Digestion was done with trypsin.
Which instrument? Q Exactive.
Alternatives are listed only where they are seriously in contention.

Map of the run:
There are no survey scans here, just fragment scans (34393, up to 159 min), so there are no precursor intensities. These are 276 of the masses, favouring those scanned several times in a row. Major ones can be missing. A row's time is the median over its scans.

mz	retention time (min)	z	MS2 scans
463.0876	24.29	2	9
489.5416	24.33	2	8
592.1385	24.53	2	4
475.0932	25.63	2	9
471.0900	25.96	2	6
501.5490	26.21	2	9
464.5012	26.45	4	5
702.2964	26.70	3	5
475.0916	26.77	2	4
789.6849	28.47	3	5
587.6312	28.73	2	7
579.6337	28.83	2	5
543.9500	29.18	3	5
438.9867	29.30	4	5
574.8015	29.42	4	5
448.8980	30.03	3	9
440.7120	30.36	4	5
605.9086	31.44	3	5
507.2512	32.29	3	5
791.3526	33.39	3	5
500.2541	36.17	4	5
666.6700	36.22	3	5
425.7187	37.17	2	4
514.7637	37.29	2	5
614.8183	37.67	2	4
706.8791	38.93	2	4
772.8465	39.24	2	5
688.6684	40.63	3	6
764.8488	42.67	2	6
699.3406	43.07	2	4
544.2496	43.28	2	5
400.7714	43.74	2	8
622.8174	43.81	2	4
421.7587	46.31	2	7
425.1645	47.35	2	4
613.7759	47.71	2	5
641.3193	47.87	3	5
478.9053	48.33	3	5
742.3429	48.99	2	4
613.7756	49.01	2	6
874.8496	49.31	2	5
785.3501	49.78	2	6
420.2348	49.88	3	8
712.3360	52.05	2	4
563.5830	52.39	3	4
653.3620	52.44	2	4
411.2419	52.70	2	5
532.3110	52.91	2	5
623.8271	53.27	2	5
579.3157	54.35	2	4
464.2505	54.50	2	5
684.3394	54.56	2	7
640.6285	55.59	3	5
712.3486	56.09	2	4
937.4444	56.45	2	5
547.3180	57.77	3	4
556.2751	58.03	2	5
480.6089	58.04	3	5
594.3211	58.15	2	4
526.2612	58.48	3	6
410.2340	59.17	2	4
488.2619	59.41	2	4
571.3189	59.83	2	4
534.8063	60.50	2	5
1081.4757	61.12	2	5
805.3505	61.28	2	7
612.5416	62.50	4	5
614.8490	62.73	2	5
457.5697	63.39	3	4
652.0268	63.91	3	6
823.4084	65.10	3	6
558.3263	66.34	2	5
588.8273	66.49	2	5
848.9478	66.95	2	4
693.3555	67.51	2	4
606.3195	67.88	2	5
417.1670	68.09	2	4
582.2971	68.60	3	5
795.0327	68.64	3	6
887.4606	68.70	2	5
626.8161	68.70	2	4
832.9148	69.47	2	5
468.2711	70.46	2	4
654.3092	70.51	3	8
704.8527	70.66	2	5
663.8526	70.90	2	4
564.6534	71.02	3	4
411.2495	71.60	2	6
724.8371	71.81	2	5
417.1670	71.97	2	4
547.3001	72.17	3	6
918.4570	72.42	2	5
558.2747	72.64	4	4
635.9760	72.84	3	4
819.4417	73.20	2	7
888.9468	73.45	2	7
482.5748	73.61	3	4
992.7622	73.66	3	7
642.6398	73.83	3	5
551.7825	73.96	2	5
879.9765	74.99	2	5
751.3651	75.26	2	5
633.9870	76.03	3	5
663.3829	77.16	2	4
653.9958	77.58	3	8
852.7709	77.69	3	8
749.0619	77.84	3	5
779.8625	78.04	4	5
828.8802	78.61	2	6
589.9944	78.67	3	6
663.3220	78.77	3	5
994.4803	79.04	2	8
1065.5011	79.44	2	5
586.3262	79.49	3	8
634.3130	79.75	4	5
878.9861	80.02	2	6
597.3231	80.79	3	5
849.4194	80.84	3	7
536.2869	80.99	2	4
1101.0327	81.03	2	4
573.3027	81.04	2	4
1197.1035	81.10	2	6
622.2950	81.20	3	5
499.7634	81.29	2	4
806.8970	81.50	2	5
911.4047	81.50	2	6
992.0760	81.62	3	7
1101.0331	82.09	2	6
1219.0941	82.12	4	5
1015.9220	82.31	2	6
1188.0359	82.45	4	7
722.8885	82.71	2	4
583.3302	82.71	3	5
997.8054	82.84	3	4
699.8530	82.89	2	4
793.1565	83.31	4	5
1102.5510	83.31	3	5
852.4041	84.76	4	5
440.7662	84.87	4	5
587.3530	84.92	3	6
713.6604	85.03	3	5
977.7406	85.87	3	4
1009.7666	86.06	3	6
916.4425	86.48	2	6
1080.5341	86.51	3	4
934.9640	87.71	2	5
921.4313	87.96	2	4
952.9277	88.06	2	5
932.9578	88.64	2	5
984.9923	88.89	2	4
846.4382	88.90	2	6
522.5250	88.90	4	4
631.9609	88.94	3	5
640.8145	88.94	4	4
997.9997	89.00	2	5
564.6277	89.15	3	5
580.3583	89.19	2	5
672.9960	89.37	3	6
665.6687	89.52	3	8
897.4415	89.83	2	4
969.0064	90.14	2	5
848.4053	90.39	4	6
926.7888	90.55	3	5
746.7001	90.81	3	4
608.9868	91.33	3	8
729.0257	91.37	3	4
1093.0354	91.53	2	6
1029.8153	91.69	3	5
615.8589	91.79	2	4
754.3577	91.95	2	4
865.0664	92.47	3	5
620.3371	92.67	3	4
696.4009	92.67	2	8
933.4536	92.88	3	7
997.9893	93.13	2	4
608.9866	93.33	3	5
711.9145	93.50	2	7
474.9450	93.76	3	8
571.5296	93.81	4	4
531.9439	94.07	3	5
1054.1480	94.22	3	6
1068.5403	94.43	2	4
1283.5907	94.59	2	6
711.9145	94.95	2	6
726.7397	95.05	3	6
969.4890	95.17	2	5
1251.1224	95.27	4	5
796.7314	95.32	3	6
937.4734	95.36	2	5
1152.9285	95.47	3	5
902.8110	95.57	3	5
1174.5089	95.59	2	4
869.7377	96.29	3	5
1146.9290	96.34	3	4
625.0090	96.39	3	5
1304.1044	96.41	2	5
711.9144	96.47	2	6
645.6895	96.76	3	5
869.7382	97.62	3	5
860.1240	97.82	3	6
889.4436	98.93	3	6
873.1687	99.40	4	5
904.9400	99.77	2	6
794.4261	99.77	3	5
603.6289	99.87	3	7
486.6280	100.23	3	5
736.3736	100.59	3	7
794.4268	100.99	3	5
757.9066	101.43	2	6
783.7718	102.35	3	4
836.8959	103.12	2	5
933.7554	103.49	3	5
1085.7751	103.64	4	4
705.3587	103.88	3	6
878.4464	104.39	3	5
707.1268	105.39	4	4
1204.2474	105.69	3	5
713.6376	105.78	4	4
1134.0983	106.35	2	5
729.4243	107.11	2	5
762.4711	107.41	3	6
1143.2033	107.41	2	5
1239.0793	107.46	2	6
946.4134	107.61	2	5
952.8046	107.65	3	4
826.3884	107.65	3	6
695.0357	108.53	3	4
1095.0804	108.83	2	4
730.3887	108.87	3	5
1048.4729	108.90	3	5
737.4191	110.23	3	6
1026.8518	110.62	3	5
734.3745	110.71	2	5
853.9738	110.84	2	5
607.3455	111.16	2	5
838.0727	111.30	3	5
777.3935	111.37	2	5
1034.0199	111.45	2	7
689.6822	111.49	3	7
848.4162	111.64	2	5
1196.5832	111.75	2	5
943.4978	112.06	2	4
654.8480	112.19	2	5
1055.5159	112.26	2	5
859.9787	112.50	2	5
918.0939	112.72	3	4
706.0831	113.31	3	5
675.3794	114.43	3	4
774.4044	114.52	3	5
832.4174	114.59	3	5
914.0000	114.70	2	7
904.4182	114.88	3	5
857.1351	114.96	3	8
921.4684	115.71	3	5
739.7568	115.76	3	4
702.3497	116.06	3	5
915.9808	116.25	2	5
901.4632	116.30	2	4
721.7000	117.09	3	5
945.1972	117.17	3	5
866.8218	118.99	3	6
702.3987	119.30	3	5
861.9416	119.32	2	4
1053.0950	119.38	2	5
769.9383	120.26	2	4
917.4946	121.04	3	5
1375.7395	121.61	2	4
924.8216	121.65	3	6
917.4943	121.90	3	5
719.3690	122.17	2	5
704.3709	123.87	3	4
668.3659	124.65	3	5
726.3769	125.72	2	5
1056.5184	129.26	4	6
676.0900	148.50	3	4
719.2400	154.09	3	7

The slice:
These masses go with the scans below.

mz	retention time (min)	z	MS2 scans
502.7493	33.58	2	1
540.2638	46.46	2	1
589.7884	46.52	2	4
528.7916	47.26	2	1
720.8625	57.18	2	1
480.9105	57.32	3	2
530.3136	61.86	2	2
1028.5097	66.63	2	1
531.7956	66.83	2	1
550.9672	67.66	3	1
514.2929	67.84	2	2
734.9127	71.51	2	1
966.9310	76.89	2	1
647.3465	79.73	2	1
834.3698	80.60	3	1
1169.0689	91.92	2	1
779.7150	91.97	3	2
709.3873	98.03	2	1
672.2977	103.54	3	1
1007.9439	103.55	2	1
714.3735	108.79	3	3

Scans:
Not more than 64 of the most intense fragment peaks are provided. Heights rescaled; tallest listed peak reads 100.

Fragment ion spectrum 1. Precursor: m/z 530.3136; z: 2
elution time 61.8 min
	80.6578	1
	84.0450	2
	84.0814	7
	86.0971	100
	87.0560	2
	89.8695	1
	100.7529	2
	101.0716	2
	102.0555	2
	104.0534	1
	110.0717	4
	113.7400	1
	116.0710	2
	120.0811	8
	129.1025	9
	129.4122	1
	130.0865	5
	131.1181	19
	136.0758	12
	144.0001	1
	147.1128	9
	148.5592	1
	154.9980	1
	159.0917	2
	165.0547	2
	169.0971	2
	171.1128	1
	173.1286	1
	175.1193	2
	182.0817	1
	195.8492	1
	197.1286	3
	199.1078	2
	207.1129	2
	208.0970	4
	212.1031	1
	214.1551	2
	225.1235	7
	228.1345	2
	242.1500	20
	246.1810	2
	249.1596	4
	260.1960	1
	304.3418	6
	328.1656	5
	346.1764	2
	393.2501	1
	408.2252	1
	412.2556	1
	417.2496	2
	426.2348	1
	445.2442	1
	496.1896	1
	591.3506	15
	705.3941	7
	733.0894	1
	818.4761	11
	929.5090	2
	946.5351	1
First choice: IQLNPTFVK
Posterior probability: 99%
Other candidates: -
Peaks accounted for:
- imm Q-NH3, 84.0450
- imm K-NH3, 84.0814
- imm L/I, 86.0971
- imm N, 87.0560
- imm Q, 101.0716
- imm F, 120.0811
- y1-H2O+, 129.1025
- y1-NH3+, 130.0865
- y1+, 147.1128
- internal PT-CO, 171.1128
- internal PT, 199.1078
- internal NP, 212.1031
- a2+, 214.1551
- b2-NH3+, 225.1235
- internal LN, 228.1345
- b2+, 242.1500
- y2+, 246.1810
- internal PTF-H2O, 328.1656
- internal PTF, 346.1764
- y3+, 393.2501
- internal LNPT, 426.2348
- internal PTFV, 445.2442
- y5+, 591.3506
- y6+, 705.3941
- y7+, 818.4761
- y8-NH3+, 929.5090
- y8+, 946.5351

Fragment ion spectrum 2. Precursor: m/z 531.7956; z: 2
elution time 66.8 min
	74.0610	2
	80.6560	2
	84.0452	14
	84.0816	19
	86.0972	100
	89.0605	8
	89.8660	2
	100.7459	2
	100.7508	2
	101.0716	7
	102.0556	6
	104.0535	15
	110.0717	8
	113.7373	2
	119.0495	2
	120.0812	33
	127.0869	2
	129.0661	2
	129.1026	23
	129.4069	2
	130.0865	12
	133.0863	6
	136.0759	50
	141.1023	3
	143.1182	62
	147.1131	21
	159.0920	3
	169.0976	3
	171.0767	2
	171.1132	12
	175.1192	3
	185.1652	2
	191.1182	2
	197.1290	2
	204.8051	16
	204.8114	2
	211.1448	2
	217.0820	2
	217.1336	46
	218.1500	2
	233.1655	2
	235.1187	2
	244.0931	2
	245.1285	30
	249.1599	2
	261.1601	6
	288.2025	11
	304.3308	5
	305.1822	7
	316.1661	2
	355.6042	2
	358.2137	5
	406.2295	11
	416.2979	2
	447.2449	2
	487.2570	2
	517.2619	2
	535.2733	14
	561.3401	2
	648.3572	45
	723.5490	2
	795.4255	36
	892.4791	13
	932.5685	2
First choice: GIPFLETSAK
Posterior probability: 99%
Other candidates: -
Peaks accounted for:
- imm T, 74.0610
- imm E-H2O, 84.0452
- imm K-NH3, 84.0816
- imm L/I, 86.0972
- imm E, 102.0556
- imm F, 120.0812
- y1-H2O+, 129.1026
- y1-NH3+, 130.0865
- a2+, 143.1182
- y1+, 147.1131
- b2+, 171.1132
- internal IP, 211.1448
- internal PF-CO, 217.1336
- y2+, 218.1500
- internal FL-CO, 233.1655
- internal PF, 245.1285
- internal FL, 261.1601
- y3+, 305.1822
- y6-NH3++, 316.1661
- internal IPF, 358.2137
- y4+, 406.2295
- internal PFLE, 487.2570
- y5-H2O+, 517.2619
- y5+, 535.2733
- y6+, 648.3572
- y7+, 795.4255
- y8+, 892.4791

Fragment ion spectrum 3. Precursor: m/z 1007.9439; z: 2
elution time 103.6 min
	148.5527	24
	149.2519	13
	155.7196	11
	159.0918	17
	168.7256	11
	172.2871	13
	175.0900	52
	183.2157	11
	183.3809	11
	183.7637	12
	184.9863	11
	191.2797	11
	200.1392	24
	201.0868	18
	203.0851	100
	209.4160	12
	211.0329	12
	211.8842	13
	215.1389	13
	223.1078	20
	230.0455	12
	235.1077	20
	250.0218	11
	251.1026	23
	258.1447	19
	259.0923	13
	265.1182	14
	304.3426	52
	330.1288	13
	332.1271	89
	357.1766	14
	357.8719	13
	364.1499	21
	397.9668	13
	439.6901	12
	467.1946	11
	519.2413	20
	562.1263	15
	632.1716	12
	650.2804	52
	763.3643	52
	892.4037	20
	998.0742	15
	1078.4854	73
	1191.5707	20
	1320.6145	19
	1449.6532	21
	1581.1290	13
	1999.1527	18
First choice: MAEYAEELWELMQDEK
Posterior probability: 99%
Other candidates: -
Peaks accounted for:
- imm W, 159.0918
- a2+, 175.0900
- internal AE, 201.0868
- b2+, 203.0851
- internal YA, 235.1077
- y2-H2O+, 258.1447
- internal EE, 259.0923
- internal AEE, 330.1288
- b3+, 332.1271
- internal AEY, 364.1499
- y4+, 519.2413
- y5+, 650.2804
- y6+, 763.3643
- y7+, 892.4037
- y8+, 1078.4854
- y9+, 1191.5707
- y10+, 1320.6145
- y11+, 1449.6532

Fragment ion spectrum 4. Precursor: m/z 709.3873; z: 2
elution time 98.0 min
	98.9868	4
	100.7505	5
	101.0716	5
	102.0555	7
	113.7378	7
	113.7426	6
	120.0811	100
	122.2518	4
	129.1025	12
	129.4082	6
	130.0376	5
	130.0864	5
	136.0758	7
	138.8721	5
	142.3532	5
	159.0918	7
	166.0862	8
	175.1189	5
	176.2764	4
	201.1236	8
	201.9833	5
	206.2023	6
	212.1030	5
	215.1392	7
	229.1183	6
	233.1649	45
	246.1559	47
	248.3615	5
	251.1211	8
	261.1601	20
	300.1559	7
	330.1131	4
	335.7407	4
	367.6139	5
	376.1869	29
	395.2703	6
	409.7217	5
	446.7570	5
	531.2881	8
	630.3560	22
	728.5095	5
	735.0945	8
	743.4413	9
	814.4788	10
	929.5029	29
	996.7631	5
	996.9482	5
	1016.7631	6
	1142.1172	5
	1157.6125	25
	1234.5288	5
First choice: FLDIDAIVGLDAR
Posterior probability: 99%
Other candidates: -
Peaks accounted for:
- imm F, 120.0811
- y1+, 175.1189
- internal LD-CO, 201.1236
- internal LD, 229.1183
- a2+, 233.1649
- y2+, 246.1559
- b2+, 261.1601
- internal IDA, 300.1559
- b3+, 376.1869
- y5+, 531.2881
- y6+, 630.3560
- y7+, 743.4413
- y8+, 814.4788
- y9+, 929.5029
- y11+, 1157.6125

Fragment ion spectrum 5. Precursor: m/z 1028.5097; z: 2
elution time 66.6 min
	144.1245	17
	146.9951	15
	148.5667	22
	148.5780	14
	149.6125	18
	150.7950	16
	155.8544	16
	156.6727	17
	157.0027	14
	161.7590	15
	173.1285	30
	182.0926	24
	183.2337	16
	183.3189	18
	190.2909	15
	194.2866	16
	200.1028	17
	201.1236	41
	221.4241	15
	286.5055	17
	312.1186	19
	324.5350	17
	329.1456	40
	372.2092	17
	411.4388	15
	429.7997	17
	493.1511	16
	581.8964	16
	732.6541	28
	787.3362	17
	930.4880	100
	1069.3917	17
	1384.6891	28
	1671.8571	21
First choice: QAEIETPLEDPSTGDLVNK
Posterior probability: 60%
Other candidates: -
Peaks accounted for:
- b2-H2O+, 182.0926
- b2+, 200.1028
- b3-NH3+, 312.1186
- b3+, 329.1456
- y9+, 930.4880
- y13+, 1384.6891

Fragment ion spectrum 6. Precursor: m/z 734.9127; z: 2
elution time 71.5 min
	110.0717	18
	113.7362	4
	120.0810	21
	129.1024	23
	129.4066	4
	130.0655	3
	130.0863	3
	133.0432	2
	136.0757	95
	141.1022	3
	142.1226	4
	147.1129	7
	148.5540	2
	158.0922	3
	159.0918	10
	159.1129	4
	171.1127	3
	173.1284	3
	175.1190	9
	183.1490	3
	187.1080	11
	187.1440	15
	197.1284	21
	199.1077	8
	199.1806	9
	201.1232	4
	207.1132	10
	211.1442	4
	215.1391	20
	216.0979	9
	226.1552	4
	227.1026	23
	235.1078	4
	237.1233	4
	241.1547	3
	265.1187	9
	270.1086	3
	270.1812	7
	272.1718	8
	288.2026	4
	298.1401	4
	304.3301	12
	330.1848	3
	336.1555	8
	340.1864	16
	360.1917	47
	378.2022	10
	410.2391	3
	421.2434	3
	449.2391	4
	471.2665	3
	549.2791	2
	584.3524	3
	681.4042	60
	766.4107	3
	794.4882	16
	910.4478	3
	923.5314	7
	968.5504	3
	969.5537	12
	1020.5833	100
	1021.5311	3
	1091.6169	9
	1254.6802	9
First choice: ITYAPELPLAQPR
Posterior probability: 99%
Other candidates: -
Peaks accounted for:
- imm Y, 136.0757
- y1-NH3+, 158.0922
- y1+, 175.1190
- internal LP-CO, 183.1490
- a2+, 187.1440
- b2-H2O+, 197.1284
- internal PE-CO, 199.1077
- internal YA-CO, 207.1132
- internal LP, 211.1442
- b2+, 215.1391
- internal PE, 227.1026
- internal YA, 235.1078
- internal TY-CO, 237.1233
- internal TY, 265.1187
- y2+, 272.1718
- internal APE, 298.1401
- internal TYA, 336.1555
- internal PEL, 340.1864
- b3-H2O+, 360.1917
- b3+, 378.2022
- internal PLAQ, 410.2391
- a4+, 421.2434
- b4+, 449.2391
- y4+, 471.2665
- y5+, 584.3524
- y6+, 681.4042
- y7+, 794.4882
- y8+, 923.5314
- y9+, 1020.5833
- y10+, 1091.6169
- y11+, 1254.6802

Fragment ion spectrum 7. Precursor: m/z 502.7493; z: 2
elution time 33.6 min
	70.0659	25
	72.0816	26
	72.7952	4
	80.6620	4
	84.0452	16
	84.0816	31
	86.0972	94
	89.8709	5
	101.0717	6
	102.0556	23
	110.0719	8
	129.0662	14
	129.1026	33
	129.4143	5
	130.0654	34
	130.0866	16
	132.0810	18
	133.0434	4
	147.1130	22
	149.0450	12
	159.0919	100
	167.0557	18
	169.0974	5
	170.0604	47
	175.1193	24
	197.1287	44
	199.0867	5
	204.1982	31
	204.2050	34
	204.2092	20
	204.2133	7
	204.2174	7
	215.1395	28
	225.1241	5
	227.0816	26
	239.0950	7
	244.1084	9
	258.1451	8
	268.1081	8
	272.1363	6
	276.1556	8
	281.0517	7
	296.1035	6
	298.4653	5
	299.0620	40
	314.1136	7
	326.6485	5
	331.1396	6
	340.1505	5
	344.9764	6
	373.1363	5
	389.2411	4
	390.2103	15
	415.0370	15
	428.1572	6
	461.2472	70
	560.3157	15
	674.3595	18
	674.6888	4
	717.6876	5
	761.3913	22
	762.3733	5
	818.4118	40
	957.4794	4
First choice: WGSNVATNR
Posterior probability: 99%
Other candidates: -
Peaks accounted for:
- imm V, 72.0816
- imm W, 159.0919
- y1+, 175.1193
- b2+, 244.1084
- y2-NH3+, 272.1363
- b3+, 331.1396
- y3+, 390.2103
- b4-NH3+, 428.1572
- y4+, 461.2472
- y5+, 560.3157
- y6+, 674.3595
- y7+, 761.3913
- y8+, 818.4118

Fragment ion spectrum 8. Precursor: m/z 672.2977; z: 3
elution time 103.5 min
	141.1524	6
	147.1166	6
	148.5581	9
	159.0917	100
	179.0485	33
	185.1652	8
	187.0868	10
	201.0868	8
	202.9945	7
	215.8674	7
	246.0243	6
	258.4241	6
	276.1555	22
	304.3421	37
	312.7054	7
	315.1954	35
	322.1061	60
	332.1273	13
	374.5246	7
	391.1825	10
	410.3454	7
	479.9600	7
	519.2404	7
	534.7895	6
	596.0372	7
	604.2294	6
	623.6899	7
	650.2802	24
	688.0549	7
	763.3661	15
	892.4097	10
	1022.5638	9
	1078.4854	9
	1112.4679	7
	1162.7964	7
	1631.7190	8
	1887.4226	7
The same neutral mass as scan 3, at another charge and at about the same time. The peaks in common include that scan's b3+, y4+, y5+, y6+, y7+ and y8+.
First choice: MAEYAEELWELMQDEK
Posterior probability: 99%
Other candidates: -
Peaks accounted for:
- imm W, 159.0917
- y3-H2O++, 187.0868
- internal AE, 201.0868
- y2+, 276.1555
- b3+, 332.1273
- y3+, 391.1825
- y4+, 519.2404
- y5+, 650.2802
- y6+, 763.3661
- y7+, 892.4097
- y8+, 1078.4854

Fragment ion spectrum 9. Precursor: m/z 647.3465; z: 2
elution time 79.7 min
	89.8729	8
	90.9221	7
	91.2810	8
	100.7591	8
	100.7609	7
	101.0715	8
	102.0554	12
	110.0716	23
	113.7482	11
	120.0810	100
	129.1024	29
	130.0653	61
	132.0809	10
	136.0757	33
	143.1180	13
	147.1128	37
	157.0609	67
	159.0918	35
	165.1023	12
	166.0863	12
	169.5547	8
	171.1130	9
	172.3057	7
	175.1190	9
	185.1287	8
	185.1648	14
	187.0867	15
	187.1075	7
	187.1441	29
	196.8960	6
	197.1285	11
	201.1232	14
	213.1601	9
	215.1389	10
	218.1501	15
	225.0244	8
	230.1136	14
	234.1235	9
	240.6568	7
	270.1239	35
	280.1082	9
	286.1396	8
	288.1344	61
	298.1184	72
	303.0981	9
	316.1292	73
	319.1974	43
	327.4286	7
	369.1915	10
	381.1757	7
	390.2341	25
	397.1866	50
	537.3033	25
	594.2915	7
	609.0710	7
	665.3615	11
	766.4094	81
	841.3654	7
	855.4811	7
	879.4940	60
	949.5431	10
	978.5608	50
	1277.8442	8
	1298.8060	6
First choice: EWVITQFATAK
Posterior probability: 99%
Other candidates: -
Peaks accounted for:
- imm Q, 101.0715
- a1+, 102.0554
- imm F, 120.0810
- y1-H2O+, 129.1024
- y1+, 147.1128
- imm W, 159.0918
- internal VI-CO, 185.1648
- internal IT-CO, 187.1441
- internal IT-H2O, 197.1285
- y2-NH3+, 201.1232
- internal VI, 213.1601
- internal IT, 215.1389
- y2+, 218.1501
- internal TQ, 230.1136
- a2+, 288.1344
- b2-H2O+, 298.1184
- b2+, 316.1292
- y3+, 319.1974
- y4+, 390.2341
- b3-H2O+, 397.1866
- y5+, 537.3033
- y6+, 665.3615
- y7+, 766.4094
- y8+, 879.4940
- y9+, 978.5608

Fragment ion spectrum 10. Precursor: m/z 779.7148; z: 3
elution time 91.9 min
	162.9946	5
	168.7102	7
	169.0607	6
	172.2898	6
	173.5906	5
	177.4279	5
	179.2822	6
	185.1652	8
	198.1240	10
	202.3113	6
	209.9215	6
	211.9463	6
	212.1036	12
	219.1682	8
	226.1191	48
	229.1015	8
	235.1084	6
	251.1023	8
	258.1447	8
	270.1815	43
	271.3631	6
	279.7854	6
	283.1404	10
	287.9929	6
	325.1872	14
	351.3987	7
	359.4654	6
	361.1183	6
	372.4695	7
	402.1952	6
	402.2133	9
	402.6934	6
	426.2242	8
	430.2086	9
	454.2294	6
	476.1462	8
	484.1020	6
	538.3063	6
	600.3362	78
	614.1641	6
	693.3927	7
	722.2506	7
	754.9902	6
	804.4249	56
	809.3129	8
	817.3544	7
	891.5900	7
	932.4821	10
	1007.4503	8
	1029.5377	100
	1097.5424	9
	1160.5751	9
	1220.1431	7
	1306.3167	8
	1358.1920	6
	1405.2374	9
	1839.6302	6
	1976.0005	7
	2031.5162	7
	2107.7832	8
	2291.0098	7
First choice: GVLVN[+0.9840]NMDYVAMPQGFPNLEK
Posterior probability: 50%
Other candidates: GVLVNN[+0.9840]MDYVAMPQGFPNLEK (40%)
Fragments explained for the first candidate:
- internal PQ-CO, 198.1240
- internal PN, 212.1036
- internal PQ, 226.1191
- internal MP, 229.1015
- y2-H2O+, 258.1447
- b3+, 270.1815
- internal PQG, 283.1404
- internal PNL, 325.1872
- internal N[+0.9840]NM, 361.1183
- internal PQGF, 430.2086
- internal PNLE, 454.2294
- internal N[+0.9840]NMD, 476.1462
- y5+, 600.3362
- y7+, 804.4249
- y8+, 932.4821
- b9+, 1007.4503
- y9+, 1029.5377
- y10+, 1160.5751

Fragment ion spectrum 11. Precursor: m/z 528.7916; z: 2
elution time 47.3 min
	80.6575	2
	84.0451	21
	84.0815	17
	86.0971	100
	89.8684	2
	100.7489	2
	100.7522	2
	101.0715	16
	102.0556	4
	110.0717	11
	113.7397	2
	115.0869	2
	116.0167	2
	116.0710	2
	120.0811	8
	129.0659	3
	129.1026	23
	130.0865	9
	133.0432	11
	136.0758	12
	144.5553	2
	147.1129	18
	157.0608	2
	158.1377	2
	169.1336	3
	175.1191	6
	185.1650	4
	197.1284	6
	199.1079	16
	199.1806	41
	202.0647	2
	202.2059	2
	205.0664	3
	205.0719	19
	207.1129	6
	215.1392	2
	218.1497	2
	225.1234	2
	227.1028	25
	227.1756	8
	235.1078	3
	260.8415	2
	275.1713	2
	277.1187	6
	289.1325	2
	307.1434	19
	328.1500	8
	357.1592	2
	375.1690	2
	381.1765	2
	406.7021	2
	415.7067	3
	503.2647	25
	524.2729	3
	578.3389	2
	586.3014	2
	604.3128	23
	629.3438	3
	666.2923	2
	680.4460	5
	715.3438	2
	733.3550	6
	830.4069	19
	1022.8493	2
First choice: LLPETPVC[+57.0215]K
Posterior probability: 99%
Other candidates: -
Peaks accounted for:
- imm E-H2O, 84.0451
- imm K-NH3, 84.0815
- imm L/I, 86.0971
- imm E, 102.0556
- y1-H2O+, 129.1026
- y1-NH3+, 130.0865
- imm C(cam), 133.0432
- y1+, 147.1129
- internal PV-CO, 169.1336
- internal PV, 197.1284
- internal TP, 199.1079
- a2+, 199.1806
- internal PE, 227.1028
- b2+, 227.1756
- y2-H2O+, 289.1325
- y2+, 307.1434
- internal PET, 328.1500
- internal PVC[+57.0215], 357.1592
- y7-H2O++, 406.7021
- y7++, 415.7067
- y4+, 503.2647
- internal PETPV, 524.2729
- y5-H2O+, 586.3014
- y5+, 604.3128
- y6-H2O+, 715.3438
- y6+, 733.3550
- y7+, 830.4069

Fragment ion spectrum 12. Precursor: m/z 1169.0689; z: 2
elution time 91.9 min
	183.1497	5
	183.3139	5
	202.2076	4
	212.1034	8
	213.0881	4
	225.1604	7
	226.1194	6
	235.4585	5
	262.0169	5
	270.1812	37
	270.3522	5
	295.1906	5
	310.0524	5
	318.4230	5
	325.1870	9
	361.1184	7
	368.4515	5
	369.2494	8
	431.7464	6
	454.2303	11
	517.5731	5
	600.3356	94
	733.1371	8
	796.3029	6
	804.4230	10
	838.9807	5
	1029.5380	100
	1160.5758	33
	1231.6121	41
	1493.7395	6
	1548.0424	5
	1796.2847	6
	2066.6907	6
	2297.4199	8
First choice: GVLVN[+0.9840]NMDYVAMPQGFPNLEK
Posterior probability: 45%
Other candidates: GVLVNN[+0.9840]MDYVAMPQGFPNLEK (40%)
Fragments explained for the first candidate:
- internal PN, 212.1034
- internal PQ, 226.1194
- b3+, 270.1812
- internal PNL, 325.1870
- internal N[+0.9840]NM, 361.1184
- b4+, 369.2494
- internal PNLE, 454.2303
- y5+, 600.3356
- y7+, 804.4230
- y9+, 1029.5380
- y10+, 1160.5758
- y11+, 1231.6121
- y13+, 1493.7395

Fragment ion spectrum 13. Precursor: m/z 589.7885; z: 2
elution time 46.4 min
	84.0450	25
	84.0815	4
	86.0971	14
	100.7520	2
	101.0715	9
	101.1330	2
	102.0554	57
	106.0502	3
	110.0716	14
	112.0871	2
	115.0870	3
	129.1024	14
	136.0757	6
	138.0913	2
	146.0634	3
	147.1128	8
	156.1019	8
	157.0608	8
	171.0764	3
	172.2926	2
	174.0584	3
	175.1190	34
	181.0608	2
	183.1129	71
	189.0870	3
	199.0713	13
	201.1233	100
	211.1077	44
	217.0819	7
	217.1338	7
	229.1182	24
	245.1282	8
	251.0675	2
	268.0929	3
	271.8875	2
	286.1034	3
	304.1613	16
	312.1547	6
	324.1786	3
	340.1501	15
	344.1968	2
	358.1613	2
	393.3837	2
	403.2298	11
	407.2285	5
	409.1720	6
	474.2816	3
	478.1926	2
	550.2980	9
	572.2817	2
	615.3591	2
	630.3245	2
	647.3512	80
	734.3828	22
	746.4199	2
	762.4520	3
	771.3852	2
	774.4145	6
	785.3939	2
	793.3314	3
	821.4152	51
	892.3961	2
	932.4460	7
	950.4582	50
First choice: EVESSPFVER
Posterior probability: 99%
Other candidates: -
Peaks accounted for:
- imm E-H2O, 84.0450
- a1+, 102.0554
- imm R-NH3, 112.0871
- y1+, 175.1190
- internal ES-CO, 189.0870
- internal ES-H2O, 199.0713
- a2+, 201.1233
- b2-H2O+, 211.1077
- internal ES, 217.0819
- internal PF-CO, 217.1338
- b2+, 229.1182
- internal PF, 245.1282
- y2+, 304.1613
- y5++, 324.1786
- b3-H2O+, 340.1501
- internal PFV, 344.1968
- b3+, 358.1613
- y3+, 403.2298
- y4+, 550.2980
- y5-NH3+, 630.3245
- y5+, 647.3512
- y6+, 734.3828
- y7+, 821.4152
- y8-H2O+, 932.4460
- y8+, 950.4582

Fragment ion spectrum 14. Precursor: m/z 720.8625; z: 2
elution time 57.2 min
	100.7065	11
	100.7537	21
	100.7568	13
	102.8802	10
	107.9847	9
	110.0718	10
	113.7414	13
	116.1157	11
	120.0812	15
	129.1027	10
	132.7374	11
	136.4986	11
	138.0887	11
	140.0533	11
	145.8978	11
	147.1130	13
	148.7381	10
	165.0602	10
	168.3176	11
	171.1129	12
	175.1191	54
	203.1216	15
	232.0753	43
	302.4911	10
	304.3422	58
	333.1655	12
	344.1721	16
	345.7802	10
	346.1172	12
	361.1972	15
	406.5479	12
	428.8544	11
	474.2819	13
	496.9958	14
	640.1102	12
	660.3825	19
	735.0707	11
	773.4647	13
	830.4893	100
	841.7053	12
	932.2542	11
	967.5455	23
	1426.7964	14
First choice: AC[+57.0215]NQHGISVIWR
Posterior probability: 99%
Other candidates: -
Peaks accounted for:
- imm H, 110.0718
- internal GI, 171.1129
- y1+, 175.1191
- b2+, 232.0753
- y2-NH3+, 344.1721
- b3+, 346.1172
- y2+, 361.1972
- y3+, 474.2819
- y5+, 660.3825
- y6+, 773.4647
- y7+, 830.4893
- y8+, 967.5455

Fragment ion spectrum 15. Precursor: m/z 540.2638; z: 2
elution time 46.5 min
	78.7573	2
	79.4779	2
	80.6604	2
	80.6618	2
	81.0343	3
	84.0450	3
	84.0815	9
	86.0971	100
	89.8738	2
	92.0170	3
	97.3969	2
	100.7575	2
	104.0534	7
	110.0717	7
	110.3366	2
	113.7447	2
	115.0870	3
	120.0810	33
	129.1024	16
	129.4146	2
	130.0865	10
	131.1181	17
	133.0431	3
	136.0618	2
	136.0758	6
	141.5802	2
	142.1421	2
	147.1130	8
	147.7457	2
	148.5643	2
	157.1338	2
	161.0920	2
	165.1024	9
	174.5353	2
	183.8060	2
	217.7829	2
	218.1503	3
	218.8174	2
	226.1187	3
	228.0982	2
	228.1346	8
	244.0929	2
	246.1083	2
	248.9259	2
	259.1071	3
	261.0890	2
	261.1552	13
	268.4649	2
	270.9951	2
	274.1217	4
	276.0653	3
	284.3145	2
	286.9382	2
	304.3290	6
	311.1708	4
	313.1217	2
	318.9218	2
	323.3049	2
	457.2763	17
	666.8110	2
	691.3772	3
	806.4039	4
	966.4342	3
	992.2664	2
First choice: IC[+57.0215]DSFPVNK
Posterior probability: 99%
Other candidates: -
Peaks accounted for:
- imm K-NH3, 84.0815
- imm L/I, 86.0971
- imm F, 120.0810
- y1-H2O+, 129.1024
- y1-NH3+, 130.0865
- imm C(cam), 133.0431
- y1+, 147.1130
- y2+, 261.1552
- b2+, 274.1217
- internal C[+57.0215]D, 276.0653
- internal PVN, 311.1708
- y4+, 457.2763
- y6+, 691.3772
- y7+, 806.4039
- y8+, 966.4342

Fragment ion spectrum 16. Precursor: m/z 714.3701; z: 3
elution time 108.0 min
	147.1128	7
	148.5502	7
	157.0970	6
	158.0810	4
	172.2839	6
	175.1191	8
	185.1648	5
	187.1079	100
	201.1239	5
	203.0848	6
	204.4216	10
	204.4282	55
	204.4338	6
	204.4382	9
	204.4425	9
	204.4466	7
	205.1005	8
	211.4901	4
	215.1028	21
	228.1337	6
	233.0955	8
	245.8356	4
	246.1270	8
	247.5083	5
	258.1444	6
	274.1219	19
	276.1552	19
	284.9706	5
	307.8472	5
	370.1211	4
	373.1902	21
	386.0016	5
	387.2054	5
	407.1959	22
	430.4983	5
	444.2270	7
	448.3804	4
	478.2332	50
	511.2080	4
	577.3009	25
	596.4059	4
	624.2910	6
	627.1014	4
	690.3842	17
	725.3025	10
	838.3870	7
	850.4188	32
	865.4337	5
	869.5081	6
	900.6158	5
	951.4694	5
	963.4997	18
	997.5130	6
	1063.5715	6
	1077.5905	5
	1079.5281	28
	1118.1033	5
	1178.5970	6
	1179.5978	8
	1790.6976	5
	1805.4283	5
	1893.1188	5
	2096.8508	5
First choice: DVMQNHLLQVLC[+57.0215]LVAMEK
Posterior probability: 99%
Other candidates: -
Peaks accounted for:
- y1+, 147.1128
- a2+, 187.1079
- internal AM, 203.0848
- b2+, 215.1028
- internal QV, 228.1337
- internal LC[+57.0215]-CO, 246.1270
- y2-H2O+, 258.1444
- internal LC[+57.0215], 274.1219
- y2+, 276.1552
- internal VLC[+57.0215], 373.1902
- internal LC[+57.0215]L, 387.2054
- y3+, 407.1959
- internal C[+57.0215]LVA, 444.2270
- y4+, 478.2332
- internal MQNH, 511.2080
- y5+, 577.3009
- y6+, 690.3842
- b6+, 725.3025
- b7+, 838.3870
- y7+, 850.4188
- b8+, 951.4694
- y8+, 963.4997
- b9+, 1079.5281
- b10+, 1178.5970
- b10+ isotope, 1179.5978

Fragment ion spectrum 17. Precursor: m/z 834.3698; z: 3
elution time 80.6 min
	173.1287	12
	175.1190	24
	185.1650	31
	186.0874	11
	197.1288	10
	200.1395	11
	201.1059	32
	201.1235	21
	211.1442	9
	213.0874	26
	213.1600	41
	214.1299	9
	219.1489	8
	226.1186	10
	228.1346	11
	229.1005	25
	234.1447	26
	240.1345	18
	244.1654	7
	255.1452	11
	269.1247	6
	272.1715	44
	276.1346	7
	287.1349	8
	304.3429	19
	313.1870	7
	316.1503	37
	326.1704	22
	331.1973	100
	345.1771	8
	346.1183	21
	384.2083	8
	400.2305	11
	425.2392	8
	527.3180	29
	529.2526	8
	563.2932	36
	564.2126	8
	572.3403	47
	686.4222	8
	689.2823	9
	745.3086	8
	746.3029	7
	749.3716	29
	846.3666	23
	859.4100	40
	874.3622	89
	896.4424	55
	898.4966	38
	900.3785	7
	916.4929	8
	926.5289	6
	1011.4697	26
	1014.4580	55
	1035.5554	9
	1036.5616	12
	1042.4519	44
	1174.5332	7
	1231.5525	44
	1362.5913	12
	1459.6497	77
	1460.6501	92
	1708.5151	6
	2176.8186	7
First choice: GRWEC[+57.0215]GQPAPMGYDFWYQPR
Posterior probability: 99%
Other candidates: -
Peaks accounted for:
- y1+, 175.1190
- b2+, 214.1299
- y2-NH3+, 255.1452
- y2+, 272.1715
- internal C[+57.0215]GQ, 346.1183
- y3+, 400.2305
- b4+, 529.2526
- y4+, 563.2932
- internal PMGYD, 564.2126
- b5+, 689.2823
- b6+, 746.3029
- y5+, 749.3716
- a7+, 846.3666
- b7+, 874.3622
- y6+, 896.4424
- y7+, 1011.4697
- a9+, 1014.4580
- b9+, 1042.4519
- y8+, 1174.5332
- y9+, 1231.5525
- y10+, 1362.5913
- y11+, 1459.6497
- y11+ isotope, 1460.6501

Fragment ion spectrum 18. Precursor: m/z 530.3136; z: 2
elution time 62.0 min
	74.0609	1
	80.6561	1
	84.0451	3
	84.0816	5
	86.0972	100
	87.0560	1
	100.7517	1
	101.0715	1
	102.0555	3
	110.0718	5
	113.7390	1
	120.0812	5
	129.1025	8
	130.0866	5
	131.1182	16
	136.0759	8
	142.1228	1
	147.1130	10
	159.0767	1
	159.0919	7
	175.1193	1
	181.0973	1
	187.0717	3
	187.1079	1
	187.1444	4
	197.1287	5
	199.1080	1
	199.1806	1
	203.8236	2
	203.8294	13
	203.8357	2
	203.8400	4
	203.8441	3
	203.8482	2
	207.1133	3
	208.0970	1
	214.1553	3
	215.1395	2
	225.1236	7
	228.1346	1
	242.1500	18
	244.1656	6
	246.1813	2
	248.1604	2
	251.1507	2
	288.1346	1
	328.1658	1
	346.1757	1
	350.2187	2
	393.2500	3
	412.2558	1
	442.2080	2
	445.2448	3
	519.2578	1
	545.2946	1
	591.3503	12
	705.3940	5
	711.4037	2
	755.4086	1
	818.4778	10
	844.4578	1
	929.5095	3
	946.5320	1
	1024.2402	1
The same precursor as scan 1 and at about the same time. Recurring here: scan 1's b2+, y1+, y2+, y3+, y5+, y6+, y7+ and y8+.
First choice: IQLNPTFVK
Posterior probability: 99%
Other candidates: -
Peaks accounted for:
- imm T, 74.0609
- imm Q-NH3, 84.0451
- imm K-NH3, 84.0816
- imm L/I, 86.0972
- imm N, 87.0560
- imm Q, 101.0715
- imm F, 120.0812
- y1-H2O+, 129.1025
- y1-NH3+, 130.0866
- y1+, 147.1130
- internal PT-H2O, 181.0973
- internal PT, 199.1080
- a2+, 214.1553
- b2-NH3+, 225.1236
- internal LN, 228.1346
- b2+, 242.1500
- y2+, 246.1813
- internal PTF-H2O, 328.1658
- internal PTF, 346.1757
- y3+, 393.2500
- internal PTFV, 445.2448
- y5+, 591.3503
- y6+, 705.3940
- y7+, 818.4778
- y8-NH3+, 929.5095
- y8+, 946.5320

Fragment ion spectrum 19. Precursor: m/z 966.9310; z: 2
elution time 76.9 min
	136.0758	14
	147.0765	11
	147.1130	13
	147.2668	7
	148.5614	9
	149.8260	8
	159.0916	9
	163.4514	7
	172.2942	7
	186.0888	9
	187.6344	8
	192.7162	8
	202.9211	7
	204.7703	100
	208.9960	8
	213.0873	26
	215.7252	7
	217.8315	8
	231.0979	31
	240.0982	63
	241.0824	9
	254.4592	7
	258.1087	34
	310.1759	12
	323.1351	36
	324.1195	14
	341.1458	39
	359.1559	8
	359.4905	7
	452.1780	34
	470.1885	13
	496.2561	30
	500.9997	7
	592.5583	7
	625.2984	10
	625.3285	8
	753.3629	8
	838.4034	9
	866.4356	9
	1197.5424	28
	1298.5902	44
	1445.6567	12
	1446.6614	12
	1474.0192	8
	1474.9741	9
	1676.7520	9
First choice: EQTEFTDSELQEWYK
Posterior probability: 99%
Other candidates: -
Peaks accounted for:
- imm Y, 136.0758
- y1+, 147.1130
- imm W, 159.0916
- internal TE-H2O, 213.0873
- internal TE, 231.0979
- b2-H2O+, 240.0982
- b2-NH3+, 241.0824
- b2+, 258.1087
- y2+, 310.1759
- b3-H2O+, 341.1458
- b3+, 359.1559
- b4-H2O+, 470.1885
- y3+, 496.2561
- y4+, 625.2984
- y5+, 753.3629
- y6+, 866.4356
- y9+, 1197.5424
- y10+, 1298.5902
- y11+, 1445.6567
- y11+ isotope, 1446.6614

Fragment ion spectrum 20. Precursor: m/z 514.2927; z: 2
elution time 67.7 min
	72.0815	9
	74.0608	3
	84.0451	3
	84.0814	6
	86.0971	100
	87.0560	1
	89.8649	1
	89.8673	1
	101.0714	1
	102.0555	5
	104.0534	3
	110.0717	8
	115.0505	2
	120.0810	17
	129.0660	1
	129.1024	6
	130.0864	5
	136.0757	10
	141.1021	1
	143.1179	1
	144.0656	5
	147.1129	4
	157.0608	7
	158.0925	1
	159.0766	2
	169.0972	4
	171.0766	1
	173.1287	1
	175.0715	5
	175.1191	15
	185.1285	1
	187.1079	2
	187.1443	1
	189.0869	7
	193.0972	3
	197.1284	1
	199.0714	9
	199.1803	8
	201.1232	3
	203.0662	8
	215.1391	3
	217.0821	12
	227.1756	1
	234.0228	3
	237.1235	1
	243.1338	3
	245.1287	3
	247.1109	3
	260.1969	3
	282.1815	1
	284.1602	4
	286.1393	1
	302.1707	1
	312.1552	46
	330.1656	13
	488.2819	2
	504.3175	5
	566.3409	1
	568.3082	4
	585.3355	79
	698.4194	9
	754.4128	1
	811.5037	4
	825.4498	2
First choice: DTLIPALER
Posterior probability: 98%
Other candidates: -
Peaks accounted for:
- imm T, 74.0608
- imm E-H2O, 84.0451
- imm L/I, 86.0971
- imm E, 102.0555
- internal PA-CO, 141.1021
- y1-NH3+, 158.0925
- internal PA, 169.0972
- y1+, 175.1191
- internal AL, 185.1285
- internal TL-CO, 187.1443
- a2+, 189.0869
- internal TL-H2O, 197.1284
- b2-H2O+, 199.0714
- internal LI-CO, 199.1803
- internal TL, 215.1391
- b2+, 217.0821
- internal LI, 227.1756
- internal LE, 243.1338
- internal IPA, 282.1815
- a3+, 302.1707
- b3-H2O+, 312.1552
- b3+, 330.1656
- y4+, 488.2819
- y5-NH3+, 568.3082
- y5+, 585.3355
- y6+, 698.4194
- y7+, 811.5037

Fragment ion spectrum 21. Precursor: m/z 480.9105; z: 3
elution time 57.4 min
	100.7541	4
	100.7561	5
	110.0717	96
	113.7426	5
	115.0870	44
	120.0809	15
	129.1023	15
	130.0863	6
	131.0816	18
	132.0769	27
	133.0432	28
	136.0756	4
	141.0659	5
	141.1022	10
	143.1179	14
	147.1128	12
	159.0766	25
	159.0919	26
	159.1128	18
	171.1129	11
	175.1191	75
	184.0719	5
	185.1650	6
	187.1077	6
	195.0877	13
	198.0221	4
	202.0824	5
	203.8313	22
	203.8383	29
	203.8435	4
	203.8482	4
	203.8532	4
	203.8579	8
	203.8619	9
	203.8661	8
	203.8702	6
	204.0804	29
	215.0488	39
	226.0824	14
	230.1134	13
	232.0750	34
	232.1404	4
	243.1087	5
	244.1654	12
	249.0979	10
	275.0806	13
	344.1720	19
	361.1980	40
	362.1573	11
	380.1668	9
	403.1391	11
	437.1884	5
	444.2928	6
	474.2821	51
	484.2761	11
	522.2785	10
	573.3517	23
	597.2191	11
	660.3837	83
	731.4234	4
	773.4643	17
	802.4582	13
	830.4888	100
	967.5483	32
The same neutral mass as scan 14, in a different charge state and at about the same time. Recurring here: scan 14's b2+, y1+, y2+, y3+, y5+, y6+, y7+ and y8+.
First choice: AC[+57.0215]NQHGISVIWR
Posterior probability: 99%
Other candidates: -
Peaks accounted for:
- imm H, 110.0717
- imm C(cam), 133.0432
- internal GI-CO, 143.1179
- imm W, 159.0919
- internal SV-CO, 159.1128
- internal GI, 171.1129
- y1+, 175.1191
- internal SV, 187.1077
- internal HG, 195.0877
- a2+, 204.0804
- b2+, 232.0750
- internal NQ, 243.1087
- internal C[+57.0215]N, 275.0806
- y2-NH3+, 344.1720
- y2+, 361.1980
- internal NQH, 380.1668
- internal C[+57.0215]NQ, 403.1391
- internal NQHG, 437.1884
- y3+, 474.2821
- y8++, 484.2761
- y4+, 573.3517
- y5+, 660.3837
- y6+, 773.4643
- y7+, 830.4888
- y8+, 967.5483

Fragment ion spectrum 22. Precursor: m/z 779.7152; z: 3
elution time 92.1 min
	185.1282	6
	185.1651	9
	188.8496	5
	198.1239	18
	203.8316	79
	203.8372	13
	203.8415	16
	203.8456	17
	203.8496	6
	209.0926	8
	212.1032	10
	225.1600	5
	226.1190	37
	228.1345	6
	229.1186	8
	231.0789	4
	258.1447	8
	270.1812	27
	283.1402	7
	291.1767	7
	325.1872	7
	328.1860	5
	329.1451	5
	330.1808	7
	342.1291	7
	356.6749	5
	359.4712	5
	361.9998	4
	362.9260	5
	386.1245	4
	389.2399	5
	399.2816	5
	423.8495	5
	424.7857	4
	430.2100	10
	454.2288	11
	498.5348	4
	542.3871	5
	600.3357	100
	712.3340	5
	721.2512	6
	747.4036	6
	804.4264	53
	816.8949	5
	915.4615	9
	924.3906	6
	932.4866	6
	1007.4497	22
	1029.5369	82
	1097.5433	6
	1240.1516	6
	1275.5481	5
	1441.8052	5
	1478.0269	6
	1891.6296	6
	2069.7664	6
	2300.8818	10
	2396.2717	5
First choice: GVLVN[+0.9840]NMDYVAMPQGFPNLEK
Posterior probability: 65%
Other candidates: GVLVNN[+0.9840]MDYVAMPQGFPNLEK (25%)
Fragments explained for the first candidate:
- internal PQ-CO, 198.1239
- internal PN, 212.1032
- internal PQ, 226.1190
- internal NL, 228.1345
- y2-H2O+, 258.1447
- b3+, 270.1812
- internal PQG, 283.1402
- internal PNL, 325.1872
- internal LVN[+0.9840], 328.1860
- internal VN[+0.9840]N, 329.1451
- y3+, 389.2399
- internal PQGF, 430.2100
- internal PNLE, 454.2288
- y5+, 600.3357
- b7-NH3+, 712.3340
- y6+, 747.4036
- y7+, 804.4264
- y8-NH3+, 915.4615
- y8+, 932.4866
- b9+, 1007.4497
- y9+, 1029.5369

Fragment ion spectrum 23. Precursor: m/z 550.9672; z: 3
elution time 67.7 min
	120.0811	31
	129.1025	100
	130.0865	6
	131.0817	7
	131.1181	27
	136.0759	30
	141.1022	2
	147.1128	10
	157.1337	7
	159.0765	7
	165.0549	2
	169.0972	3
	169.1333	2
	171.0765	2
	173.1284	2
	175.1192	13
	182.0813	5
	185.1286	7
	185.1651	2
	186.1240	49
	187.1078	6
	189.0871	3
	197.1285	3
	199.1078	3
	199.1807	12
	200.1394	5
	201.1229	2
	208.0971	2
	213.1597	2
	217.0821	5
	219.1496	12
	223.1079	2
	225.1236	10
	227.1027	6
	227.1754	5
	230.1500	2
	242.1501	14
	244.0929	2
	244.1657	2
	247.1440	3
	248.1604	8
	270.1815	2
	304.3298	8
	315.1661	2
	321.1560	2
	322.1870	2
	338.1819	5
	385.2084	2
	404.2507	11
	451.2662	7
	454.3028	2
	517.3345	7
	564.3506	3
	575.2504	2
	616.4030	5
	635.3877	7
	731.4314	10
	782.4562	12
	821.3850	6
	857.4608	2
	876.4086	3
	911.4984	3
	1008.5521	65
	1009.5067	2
First choice: IQSEGKPEFALLYR
Posterior probability: 99%
Other candidates: -
Peaks accounted for:
- imm F, 120.0811
- imm Y, 136.0759
- y1+, 175.1192
- b2-NH3+, 225.1236
- b2+, 242.1501
- internal EGK, 315.1661
- y2-NH3+, 321.1560
- y2+, 338.1819
- y3+, 451.2662
- y4+, 564.3506
- y5+, 635.3877
- y6+, 782.4562
- y7+, 911.4984
- y8+, 1008.5521

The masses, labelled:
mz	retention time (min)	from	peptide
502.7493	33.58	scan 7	WGSNVATNR
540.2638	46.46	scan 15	IC[+57.0215]DSFPVNK
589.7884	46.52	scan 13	EVESSPFVER
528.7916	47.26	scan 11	LLPETPVC[+57.0215]K
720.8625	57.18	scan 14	AC[+57.0215]NQHGISVIWR
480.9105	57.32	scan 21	AC[+57.0215]NQHGISVIWR
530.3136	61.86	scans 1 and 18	IQLNPTFVK
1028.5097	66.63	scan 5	QAEIETPLEDPSTGDLVNK (uncertain)
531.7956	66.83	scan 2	GIPFLETSAK
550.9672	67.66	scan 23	IQSEGKPEFALLYR
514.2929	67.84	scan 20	DTLIPALER
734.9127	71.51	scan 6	ITYAPELPLAQPR
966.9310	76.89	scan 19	EQTEFTDSELQEWYK
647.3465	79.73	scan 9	EWVITQFATAK
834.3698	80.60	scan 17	GRWEC[+57.0215]GQPAPMGYDFWYQPR
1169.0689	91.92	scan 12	GVLVN[+0.9840]NMDYVAMPQGFPNLEK (uncertain)
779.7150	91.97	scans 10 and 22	GVLVN[+0.9840]NMDYVAMPQGFPNLEK (uncertain)
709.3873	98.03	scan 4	FLDIDAIVGLDAR
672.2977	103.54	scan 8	MAEYAEELWELMQDEK
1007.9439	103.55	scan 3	MAEYAEELWELMQDEK
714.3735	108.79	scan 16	DVMQNHLLQVLC[+57.0215]LVAMEK